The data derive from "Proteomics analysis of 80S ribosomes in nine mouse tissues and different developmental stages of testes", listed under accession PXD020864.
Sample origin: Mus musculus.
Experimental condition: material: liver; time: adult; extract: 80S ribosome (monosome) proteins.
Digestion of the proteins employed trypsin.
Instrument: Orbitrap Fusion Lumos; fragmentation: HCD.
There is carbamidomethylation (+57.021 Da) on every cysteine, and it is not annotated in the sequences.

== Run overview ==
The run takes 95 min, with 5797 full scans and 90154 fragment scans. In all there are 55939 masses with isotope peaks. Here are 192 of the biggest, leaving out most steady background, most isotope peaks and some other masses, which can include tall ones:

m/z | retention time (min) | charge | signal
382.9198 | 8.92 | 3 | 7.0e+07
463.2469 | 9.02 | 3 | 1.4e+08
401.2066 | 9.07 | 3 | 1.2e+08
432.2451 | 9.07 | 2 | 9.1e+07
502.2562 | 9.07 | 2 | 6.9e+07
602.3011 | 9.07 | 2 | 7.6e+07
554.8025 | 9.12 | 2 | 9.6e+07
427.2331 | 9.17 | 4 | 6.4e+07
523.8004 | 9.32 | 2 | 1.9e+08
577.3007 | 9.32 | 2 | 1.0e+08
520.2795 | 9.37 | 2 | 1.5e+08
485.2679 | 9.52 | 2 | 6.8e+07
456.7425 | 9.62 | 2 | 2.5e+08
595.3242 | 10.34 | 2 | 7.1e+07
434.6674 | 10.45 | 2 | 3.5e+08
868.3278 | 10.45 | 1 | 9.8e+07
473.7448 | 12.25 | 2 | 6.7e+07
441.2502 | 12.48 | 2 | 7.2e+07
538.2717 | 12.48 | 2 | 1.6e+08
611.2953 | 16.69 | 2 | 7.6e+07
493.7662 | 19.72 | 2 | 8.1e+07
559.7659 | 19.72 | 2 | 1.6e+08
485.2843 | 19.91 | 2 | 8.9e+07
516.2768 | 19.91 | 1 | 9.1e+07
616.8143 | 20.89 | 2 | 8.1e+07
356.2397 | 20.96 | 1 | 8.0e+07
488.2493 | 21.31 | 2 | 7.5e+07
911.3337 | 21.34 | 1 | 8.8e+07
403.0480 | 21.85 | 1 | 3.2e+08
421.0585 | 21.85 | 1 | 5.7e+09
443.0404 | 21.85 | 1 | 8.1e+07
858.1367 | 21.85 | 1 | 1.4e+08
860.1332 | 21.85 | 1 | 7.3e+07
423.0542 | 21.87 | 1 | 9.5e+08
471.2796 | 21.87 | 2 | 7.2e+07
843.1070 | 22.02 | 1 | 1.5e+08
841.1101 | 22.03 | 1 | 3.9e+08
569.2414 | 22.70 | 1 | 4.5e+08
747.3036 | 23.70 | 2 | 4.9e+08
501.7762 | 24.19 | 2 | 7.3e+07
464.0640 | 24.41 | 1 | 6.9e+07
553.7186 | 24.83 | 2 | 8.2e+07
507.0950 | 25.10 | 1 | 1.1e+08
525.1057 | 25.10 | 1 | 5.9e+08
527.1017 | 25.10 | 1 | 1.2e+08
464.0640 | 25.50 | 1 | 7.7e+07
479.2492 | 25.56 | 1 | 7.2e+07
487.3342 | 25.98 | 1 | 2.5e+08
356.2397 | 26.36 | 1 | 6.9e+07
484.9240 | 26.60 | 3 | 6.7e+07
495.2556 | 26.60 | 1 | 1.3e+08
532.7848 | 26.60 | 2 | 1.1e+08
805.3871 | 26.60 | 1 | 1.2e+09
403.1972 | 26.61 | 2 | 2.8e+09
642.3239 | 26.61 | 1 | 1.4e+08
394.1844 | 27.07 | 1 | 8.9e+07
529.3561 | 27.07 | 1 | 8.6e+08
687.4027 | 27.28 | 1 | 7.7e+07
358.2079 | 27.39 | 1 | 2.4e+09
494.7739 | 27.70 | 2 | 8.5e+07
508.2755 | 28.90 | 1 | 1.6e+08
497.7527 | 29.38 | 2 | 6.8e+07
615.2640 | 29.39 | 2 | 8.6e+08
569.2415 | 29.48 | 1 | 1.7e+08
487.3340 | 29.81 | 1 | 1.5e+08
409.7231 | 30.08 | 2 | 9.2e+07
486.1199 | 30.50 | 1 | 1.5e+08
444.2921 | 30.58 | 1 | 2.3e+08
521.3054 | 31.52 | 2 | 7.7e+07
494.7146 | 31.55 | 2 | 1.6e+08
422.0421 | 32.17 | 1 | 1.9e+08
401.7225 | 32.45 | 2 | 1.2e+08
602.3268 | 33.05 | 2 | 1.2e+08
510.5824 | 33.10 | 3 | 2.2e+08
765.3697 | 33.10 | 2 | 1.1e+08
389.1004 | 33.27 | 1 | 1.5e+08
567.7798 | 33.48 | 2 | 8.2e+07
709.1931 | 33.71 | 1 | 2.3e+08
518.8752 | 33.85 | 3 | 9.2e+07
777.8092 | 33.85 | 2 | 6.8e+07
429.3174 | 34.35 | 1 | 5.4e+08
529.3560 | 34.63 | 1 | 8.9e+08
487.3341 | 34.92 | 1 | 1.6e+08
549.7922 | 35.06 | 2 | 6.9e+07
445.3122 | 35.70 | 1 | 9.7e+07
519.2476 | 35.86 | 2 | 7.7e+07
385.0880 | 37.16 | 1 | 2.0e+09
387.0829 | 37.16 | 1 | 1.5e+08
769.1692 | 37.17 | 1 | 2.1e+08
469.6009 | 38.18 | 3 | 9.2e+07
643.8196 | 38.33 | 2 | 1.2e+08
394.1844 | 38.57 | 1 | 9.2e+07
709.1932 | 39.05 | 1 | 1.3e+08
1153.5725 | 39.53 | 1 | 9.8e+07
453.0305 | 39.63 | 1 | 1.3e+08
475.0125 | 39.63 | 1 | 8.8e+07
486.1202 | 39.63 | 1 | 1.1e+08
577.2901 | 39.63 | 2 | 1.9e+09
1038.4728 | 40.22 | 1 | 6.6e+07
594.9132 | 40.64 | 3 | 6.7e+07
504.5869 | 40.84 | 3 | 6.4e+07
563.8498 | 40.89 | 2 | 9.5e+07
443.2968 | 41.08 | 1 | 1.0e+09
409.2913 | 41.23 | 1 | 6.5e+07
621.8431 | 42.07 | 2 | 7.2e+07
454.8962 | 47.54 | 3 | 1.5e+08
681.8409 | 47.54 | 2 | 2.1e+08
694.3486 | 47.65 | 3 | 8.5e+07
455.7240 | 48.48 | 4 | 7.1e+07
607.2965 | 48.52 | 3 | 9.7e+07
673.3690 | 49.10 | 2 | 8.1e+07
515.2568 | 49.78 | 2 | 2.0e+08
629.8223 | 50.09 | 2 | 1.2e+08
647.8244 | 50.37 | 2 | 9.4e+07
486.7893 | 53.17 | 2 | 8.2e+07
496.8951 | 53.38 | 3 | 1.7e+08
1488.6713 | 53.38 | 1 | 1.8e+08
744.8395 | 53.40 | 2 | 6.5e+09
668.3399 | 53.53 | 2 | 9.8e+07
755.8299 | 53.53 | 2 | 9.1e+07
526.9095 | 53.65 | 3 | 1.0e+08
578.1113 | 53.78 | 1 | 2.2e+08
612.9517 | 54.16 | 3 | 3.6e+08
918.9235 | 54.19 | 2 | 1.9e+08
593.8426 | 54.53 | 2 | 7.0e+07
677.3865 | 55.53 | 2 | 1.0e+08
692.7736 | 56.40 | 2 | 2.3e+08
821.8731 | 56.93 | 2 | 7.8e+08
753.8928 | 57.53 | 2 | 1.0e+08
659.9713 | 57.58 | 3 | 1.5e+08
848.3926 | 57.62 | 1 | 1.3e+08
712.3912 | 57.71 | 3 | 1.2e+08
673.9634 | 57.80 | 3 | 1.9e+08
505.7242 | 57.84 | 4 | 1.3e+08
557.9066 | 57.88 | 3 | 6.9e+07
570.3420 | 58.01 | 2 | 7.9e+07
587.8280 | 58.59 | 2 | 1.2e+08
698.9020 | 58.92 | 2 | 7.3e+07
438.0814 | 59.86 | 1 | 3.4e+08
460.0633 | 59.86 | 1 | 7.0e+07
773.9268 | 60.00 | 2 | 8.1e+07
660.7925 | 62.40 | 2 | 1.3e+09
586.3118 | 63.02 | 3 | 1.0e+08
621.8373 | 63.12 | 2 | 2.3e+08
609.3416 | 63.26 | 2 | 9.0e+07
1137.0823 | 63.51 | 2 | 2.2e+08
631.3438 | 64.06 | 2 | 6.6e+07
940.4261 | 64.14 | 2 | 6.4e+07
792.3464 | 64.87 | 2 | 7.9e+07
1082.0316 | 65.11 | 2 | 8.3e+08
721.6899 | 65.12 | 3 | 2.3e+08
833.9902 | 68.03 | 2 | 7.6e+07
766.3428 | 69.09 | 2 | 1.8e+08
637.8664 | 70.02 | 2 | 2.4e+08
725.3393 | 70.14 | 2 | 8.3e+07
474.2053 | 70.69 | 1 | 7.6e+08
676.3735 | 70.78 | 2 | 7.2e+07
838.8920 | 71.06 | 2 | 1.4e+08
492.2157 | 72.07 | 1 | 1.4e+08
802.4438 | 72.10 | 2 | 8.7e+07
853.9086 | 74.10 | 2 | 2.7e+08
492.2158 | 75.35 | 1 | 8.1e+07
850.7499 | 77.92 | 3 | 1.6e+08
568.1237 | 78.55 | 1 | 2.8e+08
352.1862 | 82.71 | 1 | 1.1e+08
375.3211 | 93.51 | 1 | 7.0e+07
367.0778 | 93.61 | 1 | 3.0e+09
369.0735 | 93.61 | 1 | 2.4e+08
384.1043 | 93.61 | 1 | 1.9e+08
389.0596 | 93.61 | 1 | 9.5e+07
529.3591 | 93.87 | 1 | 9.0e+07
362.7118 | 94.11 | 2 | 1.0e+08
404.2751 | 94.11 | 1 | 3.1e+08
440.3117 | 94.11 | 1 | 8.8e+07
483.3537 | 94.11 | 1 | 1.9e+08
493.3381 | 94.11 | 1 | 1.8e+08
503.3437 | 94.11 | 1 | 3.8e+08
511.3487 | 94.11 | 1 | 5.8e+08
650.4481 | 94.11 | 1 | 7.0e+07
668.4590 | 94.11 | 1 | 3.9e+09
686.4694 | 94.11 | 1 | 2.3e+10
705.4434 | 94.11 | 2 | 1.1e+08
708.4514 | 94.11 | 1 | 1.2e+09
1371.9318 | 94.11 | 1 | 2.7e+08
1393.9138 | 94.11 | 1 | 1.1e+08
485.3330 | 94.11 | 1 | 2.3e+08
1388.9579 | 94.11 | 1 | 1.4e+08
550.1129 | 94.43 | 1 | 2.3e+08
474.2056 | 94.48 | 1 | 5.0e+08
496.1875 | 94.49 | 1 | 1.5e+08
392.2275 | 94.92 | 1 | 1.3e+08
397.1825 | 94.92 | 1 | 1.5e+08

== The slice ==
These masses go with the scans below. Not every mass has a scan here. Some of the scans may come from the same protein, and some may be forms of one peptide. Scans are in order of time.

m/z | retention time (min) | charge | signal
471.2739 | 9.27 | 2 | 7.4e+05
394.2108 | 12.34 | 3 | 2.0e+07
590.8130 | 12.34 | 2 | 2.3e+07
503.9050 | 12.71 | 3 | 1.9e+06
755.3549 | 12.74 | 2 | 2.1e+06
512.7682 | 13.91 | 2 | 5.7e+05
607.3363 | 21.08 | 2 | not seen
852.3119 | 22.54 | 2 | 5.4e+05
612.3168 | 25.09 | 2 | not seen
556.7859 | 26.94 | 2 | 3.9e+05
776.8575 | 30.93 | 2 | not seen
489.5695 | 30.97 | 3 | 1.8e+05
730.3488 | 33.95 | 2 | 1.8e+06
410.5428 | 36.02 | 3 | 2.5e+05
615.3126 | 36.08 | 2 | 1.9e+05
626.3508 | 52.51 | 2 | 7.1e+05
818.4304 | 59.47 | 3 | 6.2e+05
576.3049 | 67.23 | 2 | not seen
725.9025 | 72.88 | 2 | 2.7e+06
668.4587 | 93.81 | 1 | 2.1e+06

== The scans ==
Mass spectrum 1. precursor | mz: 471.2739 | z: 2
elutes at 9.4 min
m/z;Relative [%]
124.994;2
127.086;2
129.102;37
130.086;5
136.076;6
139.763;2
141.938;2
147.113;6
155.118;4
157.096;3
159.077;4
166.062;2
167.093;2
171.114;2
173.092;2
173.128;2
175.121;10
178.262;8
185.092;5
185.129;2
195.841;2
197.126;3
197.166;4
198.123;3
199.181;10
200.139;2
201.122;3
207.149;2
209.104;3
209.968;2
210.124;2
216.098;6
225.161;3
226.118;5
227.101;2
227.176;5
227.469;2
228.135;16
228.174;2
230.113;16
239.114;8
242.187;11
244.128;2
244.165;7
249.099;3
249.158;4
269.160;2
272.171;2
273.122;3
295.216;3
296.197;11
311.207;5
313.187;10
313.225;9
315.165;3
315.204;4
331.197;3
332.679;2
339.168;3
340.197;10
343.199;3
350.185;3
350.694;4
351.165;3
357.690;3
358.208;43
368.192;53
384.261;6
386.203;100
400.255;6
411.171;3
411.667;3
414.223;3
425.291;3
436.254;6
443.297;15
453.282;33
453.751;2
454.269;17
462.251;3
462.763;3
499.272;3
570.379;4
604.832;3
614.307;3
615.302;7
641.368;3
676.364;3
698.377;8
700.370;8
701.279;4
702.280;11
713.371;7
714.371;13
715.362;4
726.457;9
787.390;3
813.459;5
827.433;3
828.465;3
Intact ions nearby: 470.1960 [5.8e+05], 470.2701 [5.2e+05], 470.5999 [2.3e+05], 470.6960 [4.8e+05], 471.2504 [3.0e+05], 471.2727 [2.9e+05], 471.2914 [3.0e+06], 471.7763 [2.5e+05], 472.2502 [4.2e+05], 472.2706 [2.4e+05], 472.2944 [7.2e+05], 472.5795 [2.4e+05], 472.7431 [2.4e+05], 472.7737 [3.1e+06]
Best hit: ILREEGPK - 40% or anything else - 60%
Matched peaks:
y1-18 129.102
y1-17 130.086
y1 147.113
a2 199.181
b2 227.176
y2 244.165
prec-17^2+ 462.763
b5 641.368
b6 698.377
y6 715.362
y7 828.465

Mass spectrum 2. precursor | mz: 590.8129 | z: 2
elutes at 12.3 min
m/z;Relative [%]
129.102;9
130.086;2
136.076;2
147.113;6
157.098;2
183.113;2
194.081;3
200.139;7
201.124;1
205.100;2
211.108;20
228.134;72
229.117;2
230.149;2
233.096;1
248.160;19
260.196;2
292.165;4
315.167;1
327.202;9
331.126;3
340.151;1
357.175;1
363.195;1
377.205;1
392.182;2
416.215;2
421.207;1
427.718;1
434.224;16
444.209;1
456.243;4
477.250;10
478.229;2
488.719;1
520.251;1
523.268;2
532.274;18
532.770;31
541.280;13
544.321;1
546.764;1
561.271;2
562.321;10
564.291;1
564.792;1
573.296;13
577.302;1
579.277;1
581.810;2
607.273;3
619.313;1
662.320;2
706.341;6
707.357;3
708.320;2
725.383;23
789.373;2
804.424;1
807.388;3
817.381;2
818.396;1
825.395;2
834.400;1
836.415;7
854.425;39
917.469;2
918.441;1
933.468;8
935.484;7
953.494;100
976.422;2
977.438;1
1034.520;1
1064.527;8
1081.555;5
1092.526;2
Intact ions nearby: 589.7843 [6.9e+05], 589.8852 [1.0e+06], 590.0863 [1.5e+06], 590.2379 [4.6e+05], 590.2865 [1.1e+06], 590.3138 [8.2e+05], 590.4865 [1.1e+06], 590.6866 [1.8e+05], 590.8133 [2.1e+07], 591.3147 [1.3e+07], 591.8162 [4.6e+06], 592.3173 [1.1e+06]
Best hit: VQVEYKGETK - 99%
Source protein: Heat shock cognate 71 kDa protein (Hspa8, P63017)
Matched peaks:
y1-18 129.102
y1-17 130.086
Y immonium 136.076
y1 147.113
a2 200.139
int(VE-28) 201.124
b2-17 211.108
b2 228.134
int(VE) 229.117
y2-18 230.149
y2 248.160
int(YK) 292.165
int(KGE) 315.167
b3 327.202
int(QVE) 357.175
y6^2+ 363.195
y3 377.205
int(VEY) 392.182
y4-18 416.215
int(EYK) 421.207
y7^2+ 427.718
y4 434.224
b4 456.243
y8^2+ 477.250
int(EYKG) 478.229
y9-18^2+ 532.274
y9-17^2+ 532.770
y9^2+ 541.280
y5 562.321
prec-18^2+ 581.810
b5 619.313
y6 725.383
b7 804.424
y7-18 836.415
y7 854.425
b8 933.468
y8-18 935.484
y8 953.494
b9 1034.520
y9-17 1064.527
y9 1081.555

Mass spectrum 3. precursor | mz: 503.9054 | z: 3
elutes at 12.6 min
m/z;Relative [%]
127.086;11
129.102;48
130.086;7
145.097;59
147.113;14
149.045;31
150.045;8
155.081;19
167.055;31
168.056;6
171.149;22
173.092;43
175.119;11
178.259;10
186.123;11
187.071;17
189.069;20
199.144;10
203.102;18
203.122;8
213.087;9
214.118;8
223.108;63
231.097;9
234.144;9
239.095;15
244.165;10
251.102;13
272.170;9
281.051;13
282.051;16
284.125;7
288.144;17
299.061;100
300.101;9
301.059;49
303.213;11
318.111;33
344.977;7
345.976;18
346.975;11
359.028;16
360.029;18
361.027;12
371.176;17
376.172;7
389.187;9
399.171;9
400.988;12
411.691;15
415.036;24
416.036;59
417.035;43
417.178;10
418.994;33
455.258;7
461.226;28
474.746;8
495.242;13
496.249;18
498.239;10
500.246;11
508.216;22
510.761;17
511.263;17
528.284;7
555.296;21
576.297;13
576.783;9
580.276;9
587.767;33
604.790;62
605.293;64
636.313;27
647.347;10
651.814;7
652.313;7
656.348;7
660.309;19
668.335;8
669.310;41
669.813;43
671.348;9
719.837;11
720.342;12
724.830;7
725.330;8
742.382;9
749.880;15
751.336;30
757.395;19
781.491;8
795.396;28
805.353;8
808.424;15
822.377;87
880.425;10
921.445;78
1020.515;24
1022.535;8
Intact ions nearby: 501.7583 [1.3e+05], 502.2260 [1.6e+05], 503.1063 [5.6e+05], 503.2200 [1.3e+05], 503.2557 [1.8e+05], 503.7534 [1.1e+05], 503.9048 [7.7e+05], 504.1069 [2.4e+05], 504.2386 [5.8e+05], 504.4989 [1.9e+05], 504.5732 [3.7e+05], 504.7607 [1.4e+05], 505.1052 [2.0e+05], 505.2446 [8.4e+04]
Best hit: ATEGMVVADKNCSK - 99%
Source protein: Proteasome subunit beta type-7 (Psmb7, P70195)
Matched peaks:
y1-18 129.102
y1-17 130.086
a2 145.097
y1 147.113
b2-18 155.081
b2 173.092
y2 234.144
b3-18 284.125
int(EGM-18) 300.101
int(EGM) 318.111
y6^2+ 376.172
y7^2+ 411.691
int(EGMV) 417.178
y8^2+ 461.226
y4 508.216
y9^2+ 510.761
y9^2+ isotope 511.263
y11^2+ 604.790
y11^2+ isotope 605.293
y5 636.313
y12-18^2+ 660.309
y12^2+ 669.310
y12^2+ isotope 669.813
y13^2+ 719.837
y13^2+ isotope 720.342
y6 751.336
y7-17 805.353
y7 822.377
y8 921.445
y9 1020.515

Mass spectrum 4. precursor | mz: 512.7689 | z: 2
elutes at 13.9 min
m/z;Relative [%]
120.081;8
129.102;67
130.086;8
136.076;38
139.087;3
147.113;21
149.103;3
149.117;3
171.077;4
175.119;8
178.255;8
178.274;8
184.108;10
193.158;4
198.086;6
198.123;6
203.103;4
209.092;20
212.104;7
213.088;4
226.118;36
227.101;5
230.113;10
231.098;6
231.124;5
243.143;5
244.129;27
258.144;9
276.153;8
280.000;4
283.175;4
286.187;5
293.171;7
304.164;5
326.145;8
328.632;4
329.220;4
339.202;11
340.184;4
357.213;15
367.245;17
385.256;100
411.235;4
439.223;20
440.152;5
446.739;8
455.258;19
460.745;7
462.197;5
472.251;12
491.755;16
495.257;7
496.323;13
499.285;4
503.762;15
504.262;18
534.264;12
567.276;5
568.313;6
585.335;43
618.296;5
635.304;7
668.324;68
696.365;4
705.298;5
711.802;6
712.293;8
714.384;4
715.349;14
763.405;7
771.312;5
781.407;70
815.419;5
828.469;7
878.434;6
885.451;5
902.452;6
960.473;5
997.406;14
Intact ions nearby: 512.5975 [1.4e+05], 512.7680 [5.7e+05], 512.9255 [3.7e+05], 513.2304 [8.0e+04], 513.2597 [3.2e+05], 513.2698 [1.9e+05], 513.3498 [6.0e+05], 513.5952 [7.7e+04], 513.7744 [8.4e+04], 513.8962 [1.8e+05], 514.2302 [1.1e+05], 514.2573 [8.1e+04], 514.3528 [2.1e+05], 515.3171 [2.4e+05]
Best hit: DKITQYEK - 99%
Source protein: Eukaryotic translation initiation factor 3 subunit J-A (Eif3j1, Q3UGC7) (or a close relative)
Matched peaks:
y1-18 129.102
y1-17 130.086
Y immonium 136.076
y1 147.113
int(TQ-18) 212.104
b2-18 226.118
b2-17 227.101
int(TQ) 230.113
b2 244.129
y2-18 258.144
y2 276.153
a3 329.220
b3-18 339.202
b3-17 340.184
b3 357.213
y3 439.223
y7-17^2+ 446.739
y7^2+ 455.258
prec-18^2+ 503.762
prec-18^2+ isotope 504.262
y4 567.276
b5-18 568.313
y5 668.324
y6-18 763.405
y6 781.407
b7 878.434

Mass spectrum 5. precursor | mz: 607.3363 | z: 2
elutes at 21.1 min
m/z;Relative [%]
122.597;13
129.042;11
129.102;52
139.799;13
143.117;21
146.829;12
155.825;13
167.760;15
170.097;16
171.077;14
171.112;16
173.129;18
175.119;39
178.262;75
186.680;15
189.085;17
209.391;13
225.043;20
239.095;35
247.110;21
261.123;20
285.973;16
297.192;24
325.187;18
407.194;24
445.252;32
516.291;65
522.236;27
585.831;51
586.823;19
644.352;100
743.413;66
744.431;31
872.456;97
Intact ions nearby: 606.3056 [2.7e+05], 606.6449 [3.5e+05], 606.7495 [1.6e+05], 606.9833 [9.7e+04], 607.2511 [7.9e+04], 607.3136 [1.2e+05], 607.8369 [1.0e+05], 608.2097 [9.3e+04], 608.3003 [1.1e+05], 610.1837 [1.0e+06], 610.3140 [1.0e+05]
Best hit: unassigned

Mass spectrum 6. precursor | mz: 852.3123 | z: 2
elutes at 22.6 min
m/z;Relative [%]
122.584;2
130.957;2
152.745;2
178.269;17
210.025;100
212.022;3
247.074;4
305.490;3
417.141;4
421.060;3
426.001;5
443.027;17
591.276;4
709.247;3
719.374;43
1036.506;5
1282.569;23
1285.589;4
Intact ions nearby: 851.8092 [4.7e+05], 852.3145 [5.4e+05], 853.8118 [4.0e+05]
Best hit: unknown

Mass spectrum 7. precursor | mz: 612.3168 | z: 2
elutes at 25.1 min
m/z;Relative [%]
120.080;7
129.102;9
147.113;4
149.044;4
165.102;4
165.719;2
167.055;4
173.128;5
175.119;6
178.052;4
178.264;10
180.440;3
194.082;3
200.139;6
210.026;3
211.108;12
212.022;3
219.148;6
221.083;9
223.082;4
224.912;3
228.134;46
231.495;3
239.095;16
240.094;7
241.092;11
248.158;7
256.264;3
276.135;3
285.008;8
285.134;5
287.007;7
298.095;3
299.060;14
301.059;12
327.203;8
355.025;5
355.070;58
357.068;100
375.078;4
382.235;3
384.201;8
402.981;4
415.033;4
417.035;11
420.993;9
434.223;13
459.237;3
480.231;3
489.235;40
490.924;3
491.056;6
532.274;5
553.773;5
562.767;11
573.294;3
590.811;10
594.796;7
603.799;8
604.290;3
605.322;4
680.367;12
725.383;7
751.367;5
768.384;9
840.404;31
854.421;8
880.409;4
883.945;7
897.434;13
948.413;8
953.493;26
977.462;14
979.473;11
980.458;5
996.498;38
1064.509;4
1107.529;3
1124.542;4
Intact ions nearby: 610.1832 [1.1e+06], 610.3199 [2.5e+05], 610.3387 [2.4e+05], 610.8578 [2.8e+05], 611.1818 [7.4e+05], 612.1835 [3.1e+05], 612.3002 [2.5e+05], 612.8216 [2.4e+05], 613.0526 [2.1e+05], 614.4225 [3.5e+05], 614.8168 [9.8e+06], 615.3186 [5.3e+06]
Compared with scan 2, the neutral mass is about 43.01 Da heavier. Shared peaks include that scan's b2, b3, y1, y2 and y4. Shifted by that mass: that scan's y5 to 605.322, y6 to 768.384, y7 to 897.434, y8 to 996.498, y9 to 1124.542.
Best hit: VQVEYK(+43.01)GETK - 90%
Source protein: Heat shock cognate 71 kDa protein (Hspa8, P63017)
Matched peaks:
y1-18 129.102
y1 147.113
a2 200.139
b2-17 211.108
b2 228.134
y2 248.158
b3 327.203
y4 434.223
b8-17^2+ 480.231
y9-18^2+ 553.773
prec-17^2+ 603.799
y5 605.322
y6-17 751.367
y6 768.384
y7-17 880.409
y7 897.434
y8-17 979.473
y8 996.498
y9-17 1107.529
y9 1124.542

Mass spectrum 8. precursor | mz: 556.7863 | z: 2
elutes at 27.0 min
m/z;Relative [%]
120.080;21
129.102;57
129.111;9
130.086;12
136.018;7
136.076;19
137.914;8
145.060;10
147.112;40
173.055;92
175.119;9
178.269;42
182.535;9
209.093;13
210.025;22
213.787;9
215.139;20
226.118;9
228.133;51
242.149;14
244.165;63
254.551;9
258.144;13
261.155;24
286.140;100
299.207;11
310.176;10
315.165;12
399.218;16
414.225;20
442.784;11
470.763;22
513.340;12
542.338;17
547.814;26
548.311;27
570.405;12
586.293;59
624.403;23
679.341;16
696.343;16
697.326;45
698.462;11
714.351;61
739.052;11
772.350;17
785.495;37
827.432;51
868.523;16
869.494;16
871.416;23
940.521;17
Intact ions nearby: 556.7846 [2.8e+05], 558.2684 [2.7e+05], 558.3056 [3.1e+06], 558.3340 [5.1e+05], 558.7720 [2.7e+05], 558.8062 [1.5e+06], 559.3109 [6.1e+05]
Best hit: (+43.01)-ELLQSTHNK - 90%
Source protein: Small ribosomal subunit protein mS29 (Dap3, Q9ER88)
Matched peaks:
y1-18 129.102
y1-17 130.086
a1 145.060
y1 147.112
b1 173.055
int(LQ) 242.149
a2 258.144
y2 261.155
b2 286.140
y7^2+ 414.225
y8^2+ 470.763
y5 586.293
y6-18 696.343
y6-17 697.326
y6 714.351
y7 827.432
y8 940.521

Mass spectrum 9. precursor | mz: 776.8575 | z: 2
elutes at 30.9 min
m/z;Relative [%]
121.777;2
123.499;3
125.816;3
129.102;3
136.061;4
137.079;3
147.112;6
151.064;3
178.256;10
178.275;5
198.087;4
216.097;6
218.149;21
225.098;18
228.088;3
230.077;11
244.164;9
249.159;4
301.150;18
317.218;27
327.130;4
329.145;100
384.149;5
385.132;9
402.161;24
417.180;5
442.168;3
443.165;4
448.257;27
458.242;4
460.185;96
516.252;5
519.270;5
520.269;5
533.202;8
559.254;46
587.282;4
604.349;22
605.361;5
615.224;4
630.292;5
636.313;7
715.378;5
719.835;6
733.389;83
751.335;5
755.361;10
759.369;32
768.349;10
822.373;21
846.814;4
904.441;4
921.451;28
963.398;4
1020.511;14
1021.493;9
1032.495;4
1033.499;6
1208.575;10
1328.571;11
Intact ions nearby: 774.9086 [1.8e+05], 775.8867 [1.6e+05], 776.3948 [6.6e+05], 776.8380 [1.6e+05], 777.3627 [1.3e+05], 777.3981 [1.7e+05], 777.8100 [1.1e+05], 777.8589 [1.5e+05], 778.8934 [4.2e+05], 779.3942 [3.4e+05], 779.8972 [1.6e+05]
Relative to scan 3, this peptide measures about 43.01 Da heavier. Shared peaks include scan 3's y1, y5, y6, y7, y8, y9 and y13^2+. Moved by the same mass: scan 3's b2 to 216.097.
Best hit: (+43.01)-ATEGMVVADKNCSK - 80% or anything else - 20%
Source protein: Proteasome subunit beta type-7 (Psmb7, P70195), if the peptide is right
Matched peaks:
y1-18 129.102
y1 147.112
b2-18 198.087
b2 216.097
b3-18 327.130
b4-18 384.149
b4 402.161
b5 533.202
y5 636.313
y13^2+ 719.835
y6 751.335
prec-17^2+ 768.349
y7 822.373
y8 921.451
y9 1020.511
y11 1208.575

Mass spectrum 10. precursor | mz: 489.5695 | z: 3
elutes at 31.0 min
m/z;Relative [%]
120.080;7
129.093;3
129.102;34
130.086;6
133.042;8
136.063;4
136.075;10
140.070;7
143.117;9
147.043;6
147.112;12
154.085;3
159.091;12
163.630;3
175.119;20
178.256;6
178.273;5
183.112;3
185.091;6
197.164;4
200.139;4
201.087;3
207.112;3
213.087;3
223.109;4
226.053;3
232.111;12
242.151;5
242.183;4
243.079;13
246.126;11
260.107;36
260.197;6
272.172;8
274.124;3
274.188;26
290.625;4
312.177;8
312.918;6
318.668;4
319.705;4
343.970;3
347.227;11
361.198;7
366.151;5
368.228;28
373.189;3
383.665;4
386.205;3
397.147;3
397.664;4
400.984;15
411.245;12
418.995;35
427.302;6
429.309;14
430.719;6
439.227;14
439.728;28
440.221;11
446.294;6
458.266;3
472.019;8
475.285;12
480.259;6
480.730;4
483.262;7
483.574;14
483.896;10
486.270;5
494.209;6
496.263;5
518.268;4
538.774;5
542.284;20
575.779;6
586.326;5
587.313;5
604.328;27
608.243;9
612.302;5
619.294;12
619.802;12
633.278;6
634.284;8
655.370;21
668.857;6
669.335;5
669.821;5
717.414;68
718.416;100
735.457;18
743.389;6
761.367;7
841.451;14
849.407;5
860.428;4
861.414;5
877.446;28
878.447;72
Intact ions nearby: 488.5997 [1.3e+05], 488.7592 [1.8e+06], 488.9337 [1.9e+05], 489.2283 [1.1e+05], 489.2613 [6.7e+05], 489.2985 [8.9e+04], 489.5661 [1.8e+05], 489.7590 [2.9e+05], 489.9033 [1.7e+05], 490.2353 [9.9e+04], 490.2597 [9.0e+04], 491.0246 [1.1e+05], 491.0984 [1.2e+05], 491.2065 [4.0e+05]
Best hit: QTSDGHWLMVHR - 99%
Source protein: Copine-3 (Cpne3, Q8BT60)
Matched peaks:
W immonium 159.091
y1 175.119
b2-17 213.087
y2 312.177
b7-18^2+ 397.664
y3 411.245
prec-17^3+ 483.896
y8^2+ 518.268
y4 542.284
y9^2+ 575.779
b6-18 608.243
y10^2+ 619.294
y10^2+ isotope 619.802
y5 655.370
y11^2+ 669.821
y6 841.451
Probable second peptide in the scan: VCLEQSLK (2+, m/z 488.76): y1 147.112, b2 260.107, y2 260.197, y3 347.227, b3 373.189, y4 475.285, y5 604.328, y6 717.414, y7 877.446

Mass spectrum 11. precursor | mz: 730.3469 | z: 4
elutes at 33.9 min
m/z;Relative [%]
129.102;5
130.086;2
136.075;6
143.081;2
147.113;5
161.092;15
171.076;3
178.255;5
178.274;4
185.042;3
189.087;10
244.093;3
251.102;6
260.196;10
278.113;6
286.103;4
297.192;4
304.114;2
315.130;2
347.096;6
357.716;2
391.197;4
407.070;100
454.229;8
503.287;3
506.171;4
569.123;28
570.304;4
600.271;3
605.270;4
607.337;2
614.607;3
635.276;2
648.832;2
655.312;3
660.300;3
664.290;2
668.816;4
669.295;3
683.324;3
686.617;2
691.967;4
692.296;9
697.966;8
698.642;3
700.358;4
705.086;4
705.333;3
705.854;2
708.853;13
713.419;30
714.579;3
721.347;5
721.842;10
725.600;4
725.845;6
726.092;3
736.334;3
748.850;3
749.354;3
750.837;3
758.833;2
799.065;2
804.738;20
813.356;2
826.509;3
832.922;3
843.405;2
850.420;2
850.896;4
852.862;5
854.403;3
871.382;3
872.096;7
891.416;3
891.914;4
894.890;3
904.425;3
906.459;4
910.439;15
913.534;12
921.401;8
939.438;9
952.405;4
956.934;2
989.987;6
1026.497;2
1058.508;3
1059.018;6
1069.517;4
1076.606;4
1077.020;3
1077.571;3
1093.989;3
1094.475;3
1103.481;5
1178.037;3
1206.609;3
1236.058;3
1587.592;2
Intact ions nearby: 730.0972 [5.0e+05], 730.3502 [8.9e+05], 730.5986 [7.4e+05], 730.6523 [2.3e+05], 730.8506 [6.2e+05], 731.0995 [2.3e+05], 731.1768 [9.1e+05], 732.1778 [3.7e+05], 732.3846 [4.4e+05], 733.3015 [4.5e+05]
Best hit: TSDSDPAKHGEQHEGQHYSIPLQDLK with an M+1 precursor - 99%
Source protein: Small ribosomal subunit protein mS29 (Dap3, Q9ER88)
Matched peaks:
y1-18 129.102
y1-17 130.086
Y immonium 136.075
y1 147.113
a2 161.092
b2-18 171.076
b2 189.087
y2 260.196
b3-18 286.103
int(PAK) 297.192
b3 304.114
int(GEQ) 315.130
int(PLQD) 454.229
y4 503.287
b5 506.171
y10^2+ 607.337
b17^3+ 614.607
b19^3+ 697.966
y6 713.419
prec-18^4+ 725.600
prec-17^4+ 725.845
prec-17^4+ isotope 726.092
y21^3+ 804.738
y7 826.509
y14^2+ 832.922
b16^2+ 852.862
y23^3+ 872.096
y24^3+ 910.439
y8 913.534
b17^2+ 921.401
y25^3+ 939.438
y17^2+ 989.987
y18^2+ 1058.508
y18^2+ isotope 1059.018
y9 1076.606
b20-18^2+ 1093.989
b20-17^2+ 1094.475
y21^2+ 1206.609

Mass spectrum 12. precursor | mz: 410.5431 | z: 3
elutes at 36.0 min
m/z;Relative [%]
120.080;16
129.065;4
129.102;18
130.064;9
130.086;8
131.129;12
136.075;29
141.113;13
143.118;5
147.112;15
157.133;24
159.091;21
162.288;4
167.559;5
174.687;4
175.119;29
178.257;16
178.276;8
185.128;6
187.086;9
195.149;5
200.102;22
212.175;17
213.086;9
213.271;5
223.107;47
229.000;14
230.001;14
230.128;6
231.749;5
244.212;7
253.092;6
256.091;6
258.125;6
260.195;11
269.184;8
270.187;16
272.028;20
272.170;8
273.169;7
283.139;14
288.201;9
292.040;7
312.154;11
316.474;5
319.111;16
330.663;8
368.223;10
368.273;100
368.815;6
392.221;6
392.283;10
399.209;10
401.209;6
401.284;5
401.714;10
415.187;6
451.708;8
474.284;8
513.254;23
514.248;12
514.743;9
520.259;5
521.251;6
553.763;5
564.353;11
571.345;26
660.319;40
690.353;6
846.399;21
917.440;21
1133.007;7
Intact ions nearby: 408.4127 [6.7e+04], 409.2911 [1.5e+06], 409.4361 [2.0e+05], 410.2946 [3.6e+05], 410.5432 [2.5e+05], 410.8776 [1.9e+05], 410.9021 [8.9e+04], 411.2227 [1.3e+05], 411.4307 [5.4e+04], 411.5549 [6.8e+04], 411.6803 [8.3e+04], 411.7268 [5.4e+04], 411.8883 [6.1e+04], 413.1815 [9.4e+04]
Best hit: LAQAWFNSHR - 99%
Source protein: PAT complex subunit CCDC47 (Ccdc47, Q9D024)
Matched peaks:
F immonium 120.080
a2 157.133
W immonium 159.091
y1 175.119
b2 185.128
y5^2+ 330.663
y3 399.209
y6-17^2+ 415.187
y4 513.254
y8-18^2+ 514.248
y5 660.319
y6 846.399
y7 917.440

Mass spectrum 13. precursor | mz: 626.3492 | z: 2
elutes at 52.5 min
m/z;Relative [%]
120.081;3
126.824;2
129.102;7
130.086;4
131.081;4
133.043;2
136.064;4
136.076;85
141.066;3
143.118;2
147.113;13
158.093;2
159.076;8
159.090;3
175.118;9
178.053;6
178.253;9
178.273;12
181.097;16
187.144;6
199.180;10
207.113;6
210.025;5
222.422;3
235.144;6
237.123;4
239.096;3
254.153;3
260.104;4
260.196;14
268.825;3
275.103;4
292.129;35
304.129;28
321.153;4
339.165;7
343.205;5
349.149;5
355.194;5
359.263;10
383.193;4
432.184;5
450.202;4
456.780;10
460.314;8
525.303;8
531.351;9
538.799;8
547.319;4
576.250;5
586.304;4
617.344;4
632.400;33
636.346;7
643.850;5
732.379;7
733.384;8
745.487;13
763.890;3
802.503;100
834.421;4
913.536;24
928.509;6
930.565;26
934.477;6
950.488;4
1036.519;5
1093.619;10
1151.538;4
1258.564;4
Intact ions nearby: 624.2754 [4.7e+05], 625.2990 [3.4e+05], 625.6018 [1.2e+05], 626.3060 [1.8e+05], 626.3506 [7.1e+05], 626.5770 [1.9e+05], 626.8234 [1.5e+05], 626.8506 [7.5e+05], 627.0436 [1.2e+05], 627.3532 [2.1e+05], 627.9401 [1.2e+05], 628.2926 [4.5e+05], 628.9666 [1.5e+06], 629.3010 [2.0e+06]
Best hit: GTYQGLTATVLK - 99%
Source protein: Tricarboxylate transport protein, mitochondrial (Slc25a1, Q8JZU2)
Matched peaks:
y1-18 129.102
y1-17 130.086
a2 131.081
Y immonium 136.076
b2-18 141.066
y1 147.113
b2 159.076
y2 260.196
int(YQ) 292.129
b3-18 304.129
int(YQG) 349.149
y3 359.263
b4-18 432.184
b4 450.202
y9-18^2+ 456.780
y4 460.314
y5 531.351
y10-17^2+ 538.799
y10^2+ 547.319
prec-18^2+ 617.344
y6 632.400
y7 745.487
y8 802.503
y9-17 913.536
y9 930.565
y10 1093.619

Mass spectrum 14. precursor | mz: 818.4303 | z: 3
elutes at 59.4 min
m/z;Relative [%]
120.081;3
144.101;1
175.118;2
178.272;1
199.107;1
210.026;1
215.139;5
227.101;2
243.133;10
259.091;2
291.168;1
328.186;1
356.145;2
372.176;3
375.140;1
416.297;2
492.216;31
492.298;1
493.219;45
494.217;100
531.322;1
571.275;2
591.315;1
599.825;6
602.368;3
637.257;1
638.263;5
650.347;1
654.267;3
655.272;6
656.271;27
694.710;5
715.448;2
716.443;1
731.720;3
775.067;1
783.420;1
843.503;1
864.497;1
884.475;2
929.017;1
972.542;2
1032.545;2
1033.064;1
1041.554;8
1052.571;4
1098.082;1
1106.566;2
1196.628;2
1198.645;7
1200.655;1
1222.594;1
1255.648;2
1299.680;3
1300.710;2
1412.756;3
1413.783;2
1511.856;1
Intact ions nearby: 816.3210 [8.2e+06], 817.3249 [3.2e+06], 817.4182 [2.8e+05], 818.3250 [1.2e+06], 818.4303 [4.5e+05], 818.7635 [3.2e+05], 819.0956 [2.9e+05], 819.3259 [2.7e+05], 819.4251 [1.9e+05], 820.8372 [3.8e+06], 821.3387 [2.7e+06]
Best hit: LEEPEESKVLTPEEQLADKLR - 99%
Source protein: Eukaryotic translation initiation factor 3 subunit J-A (Eif3j1, Q3UGC7) (or a close relative)
Matched peaks:
y1 175.118
a2 215.139
b2 243.133
b3 372.176
y3 416.297
y4 531.322
y10-17^2+ 591.315
y10^2+ 599.825
y5 602.368
y11^2+ 650.347
y18^3+ 694.710
y6 715.448
y7 843.503
y8 972.542
y18-18^2+ 1032.545
y18^2+ 1041.554
y10 1198.645
b11 1255.648
y11 1299.680
y12 1412.756
y13 1511.856

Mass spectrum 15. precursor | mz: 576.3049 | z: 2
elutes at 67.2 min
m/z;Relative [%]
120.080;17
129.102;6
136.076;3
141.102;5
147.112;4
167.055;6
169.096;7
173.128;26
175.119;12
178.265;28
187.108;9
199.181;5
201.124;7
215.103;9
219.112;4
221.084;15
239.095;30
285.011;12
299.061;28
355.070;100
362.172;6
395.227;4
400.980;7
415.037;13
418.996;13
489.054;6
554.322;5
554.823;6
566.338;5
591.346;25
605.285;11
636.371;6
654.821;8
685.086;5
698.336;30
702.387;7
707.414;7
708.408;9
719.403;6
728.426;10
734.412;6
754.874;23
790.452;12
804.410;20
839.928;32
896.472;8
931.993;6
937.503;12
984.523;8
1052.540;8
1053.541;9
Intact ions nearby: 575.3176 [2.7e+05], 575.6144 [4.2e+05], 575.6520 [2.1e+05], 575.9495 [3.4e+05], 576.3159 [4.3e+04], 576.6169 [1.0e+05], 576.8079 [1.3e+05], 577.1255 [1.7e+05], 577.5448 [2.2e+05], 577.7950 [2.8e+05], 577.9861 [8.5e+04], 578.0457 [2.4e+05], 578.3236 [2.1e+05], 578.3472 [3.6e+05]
Best hit: VDFAQPFSLK - 99%
Source protein: Glycerol-3-phosphate acyltransferase 1, mitochondrial (Gpam, Q61586)
Matched peaks:
F immonium 120.080
y1-18 129.102
y1 147.112
a2 187.108
b2 215.103
b3 362.172
y5 591.346
y6-17 702.387
y6 719.403
y7 790.452
y8 937.503
y9 1052.540
y9 isotope 1053.541

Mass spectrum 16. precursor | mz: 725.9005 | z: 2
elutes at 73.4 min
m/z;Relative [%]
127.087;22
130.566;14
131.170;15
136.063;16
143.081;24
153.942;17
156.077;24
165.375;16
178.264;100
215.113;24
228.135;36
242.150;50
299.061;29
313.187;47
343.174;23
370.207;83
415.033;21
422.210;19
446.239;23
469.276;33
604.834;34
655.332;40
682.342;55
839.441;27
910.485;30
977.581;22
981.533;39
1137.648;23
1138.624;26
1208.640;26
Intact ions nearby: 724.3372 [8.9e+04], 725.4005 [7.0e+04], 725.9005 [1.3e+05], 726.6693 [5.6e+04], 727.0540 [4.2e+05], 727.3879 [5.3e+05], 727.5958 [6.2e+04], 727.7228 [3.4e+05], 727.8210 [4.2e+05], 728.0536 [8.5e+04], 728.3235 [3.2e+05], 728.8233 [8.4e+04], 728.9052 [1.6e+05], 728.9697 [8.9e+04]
Best hit: no confident match

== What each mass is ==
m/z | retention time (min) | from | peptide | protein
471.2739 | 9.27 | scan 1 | ILREEGPK (only a guess) | -
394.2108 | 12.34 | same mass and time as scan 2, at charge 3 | VQVEYKGETK | Hspa8
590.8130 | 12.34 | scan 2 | VQVEYKGETK | Hspa8
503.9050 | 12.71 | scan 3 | ATEGMVVADKNCSK | Psmb7
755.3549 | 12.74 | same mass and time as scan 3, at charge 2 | ATEGMVVADKNCSK | Psmb7
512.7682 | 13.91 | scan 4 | DKITQYEK | Eif3j1 (or a close relative)
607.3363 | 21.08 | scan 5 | unassigned | -
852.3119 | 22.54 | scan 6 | unassigned | -
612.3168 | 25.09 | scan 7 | VQVEYK(+43.01)GETK | Hspa8
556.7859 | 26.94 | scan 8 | (+43.01)-ELLQSTHNK | Dap3
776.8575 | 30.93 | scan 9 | (+43.01)-ATEGMVVADKNCSK (uncertain) | Psmb7, if the peptide is right
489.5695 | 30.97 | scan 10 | QTSDGHWLMVHR | Cpne3
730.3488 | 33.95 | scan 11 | TSDSDPAKHGEQHEGQHYSIPLQDLK with an M+1 precursor | Dap3
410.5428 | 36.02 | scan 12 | LAQAWFNSHR | Ccdc47
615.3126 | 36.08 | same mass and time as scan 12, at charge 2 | LAQAWFNSHR | Ccdc47
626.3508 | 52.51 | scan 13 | GTYQGLTATVLK | Slc25a1
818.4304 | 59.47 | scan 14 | LEEPEESKVLTPEEQLADKLR | Eif3j1 (or a close relative)
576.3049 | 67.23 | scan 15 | VDFAQPFSLK | Gpam
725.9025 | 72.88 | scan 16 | unassigned | -
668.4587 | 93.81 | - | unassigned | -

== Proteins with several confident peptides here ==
- Scans 4 and 14: 2 peptides of Eukaryotic translation initiation factor 3 subunit J-A (Eif3j1, Q3UGC7). These scans cover residues 102-122 and 168-175 of its 261 residues. Each could also come from a close relative.
- Scans 8 and 11: 2 peptides of Small ribosomal subunit protein mS29 (Dap3, Q9ER88). These scans cover residues 44-69 and 160-168 of its 391 residues.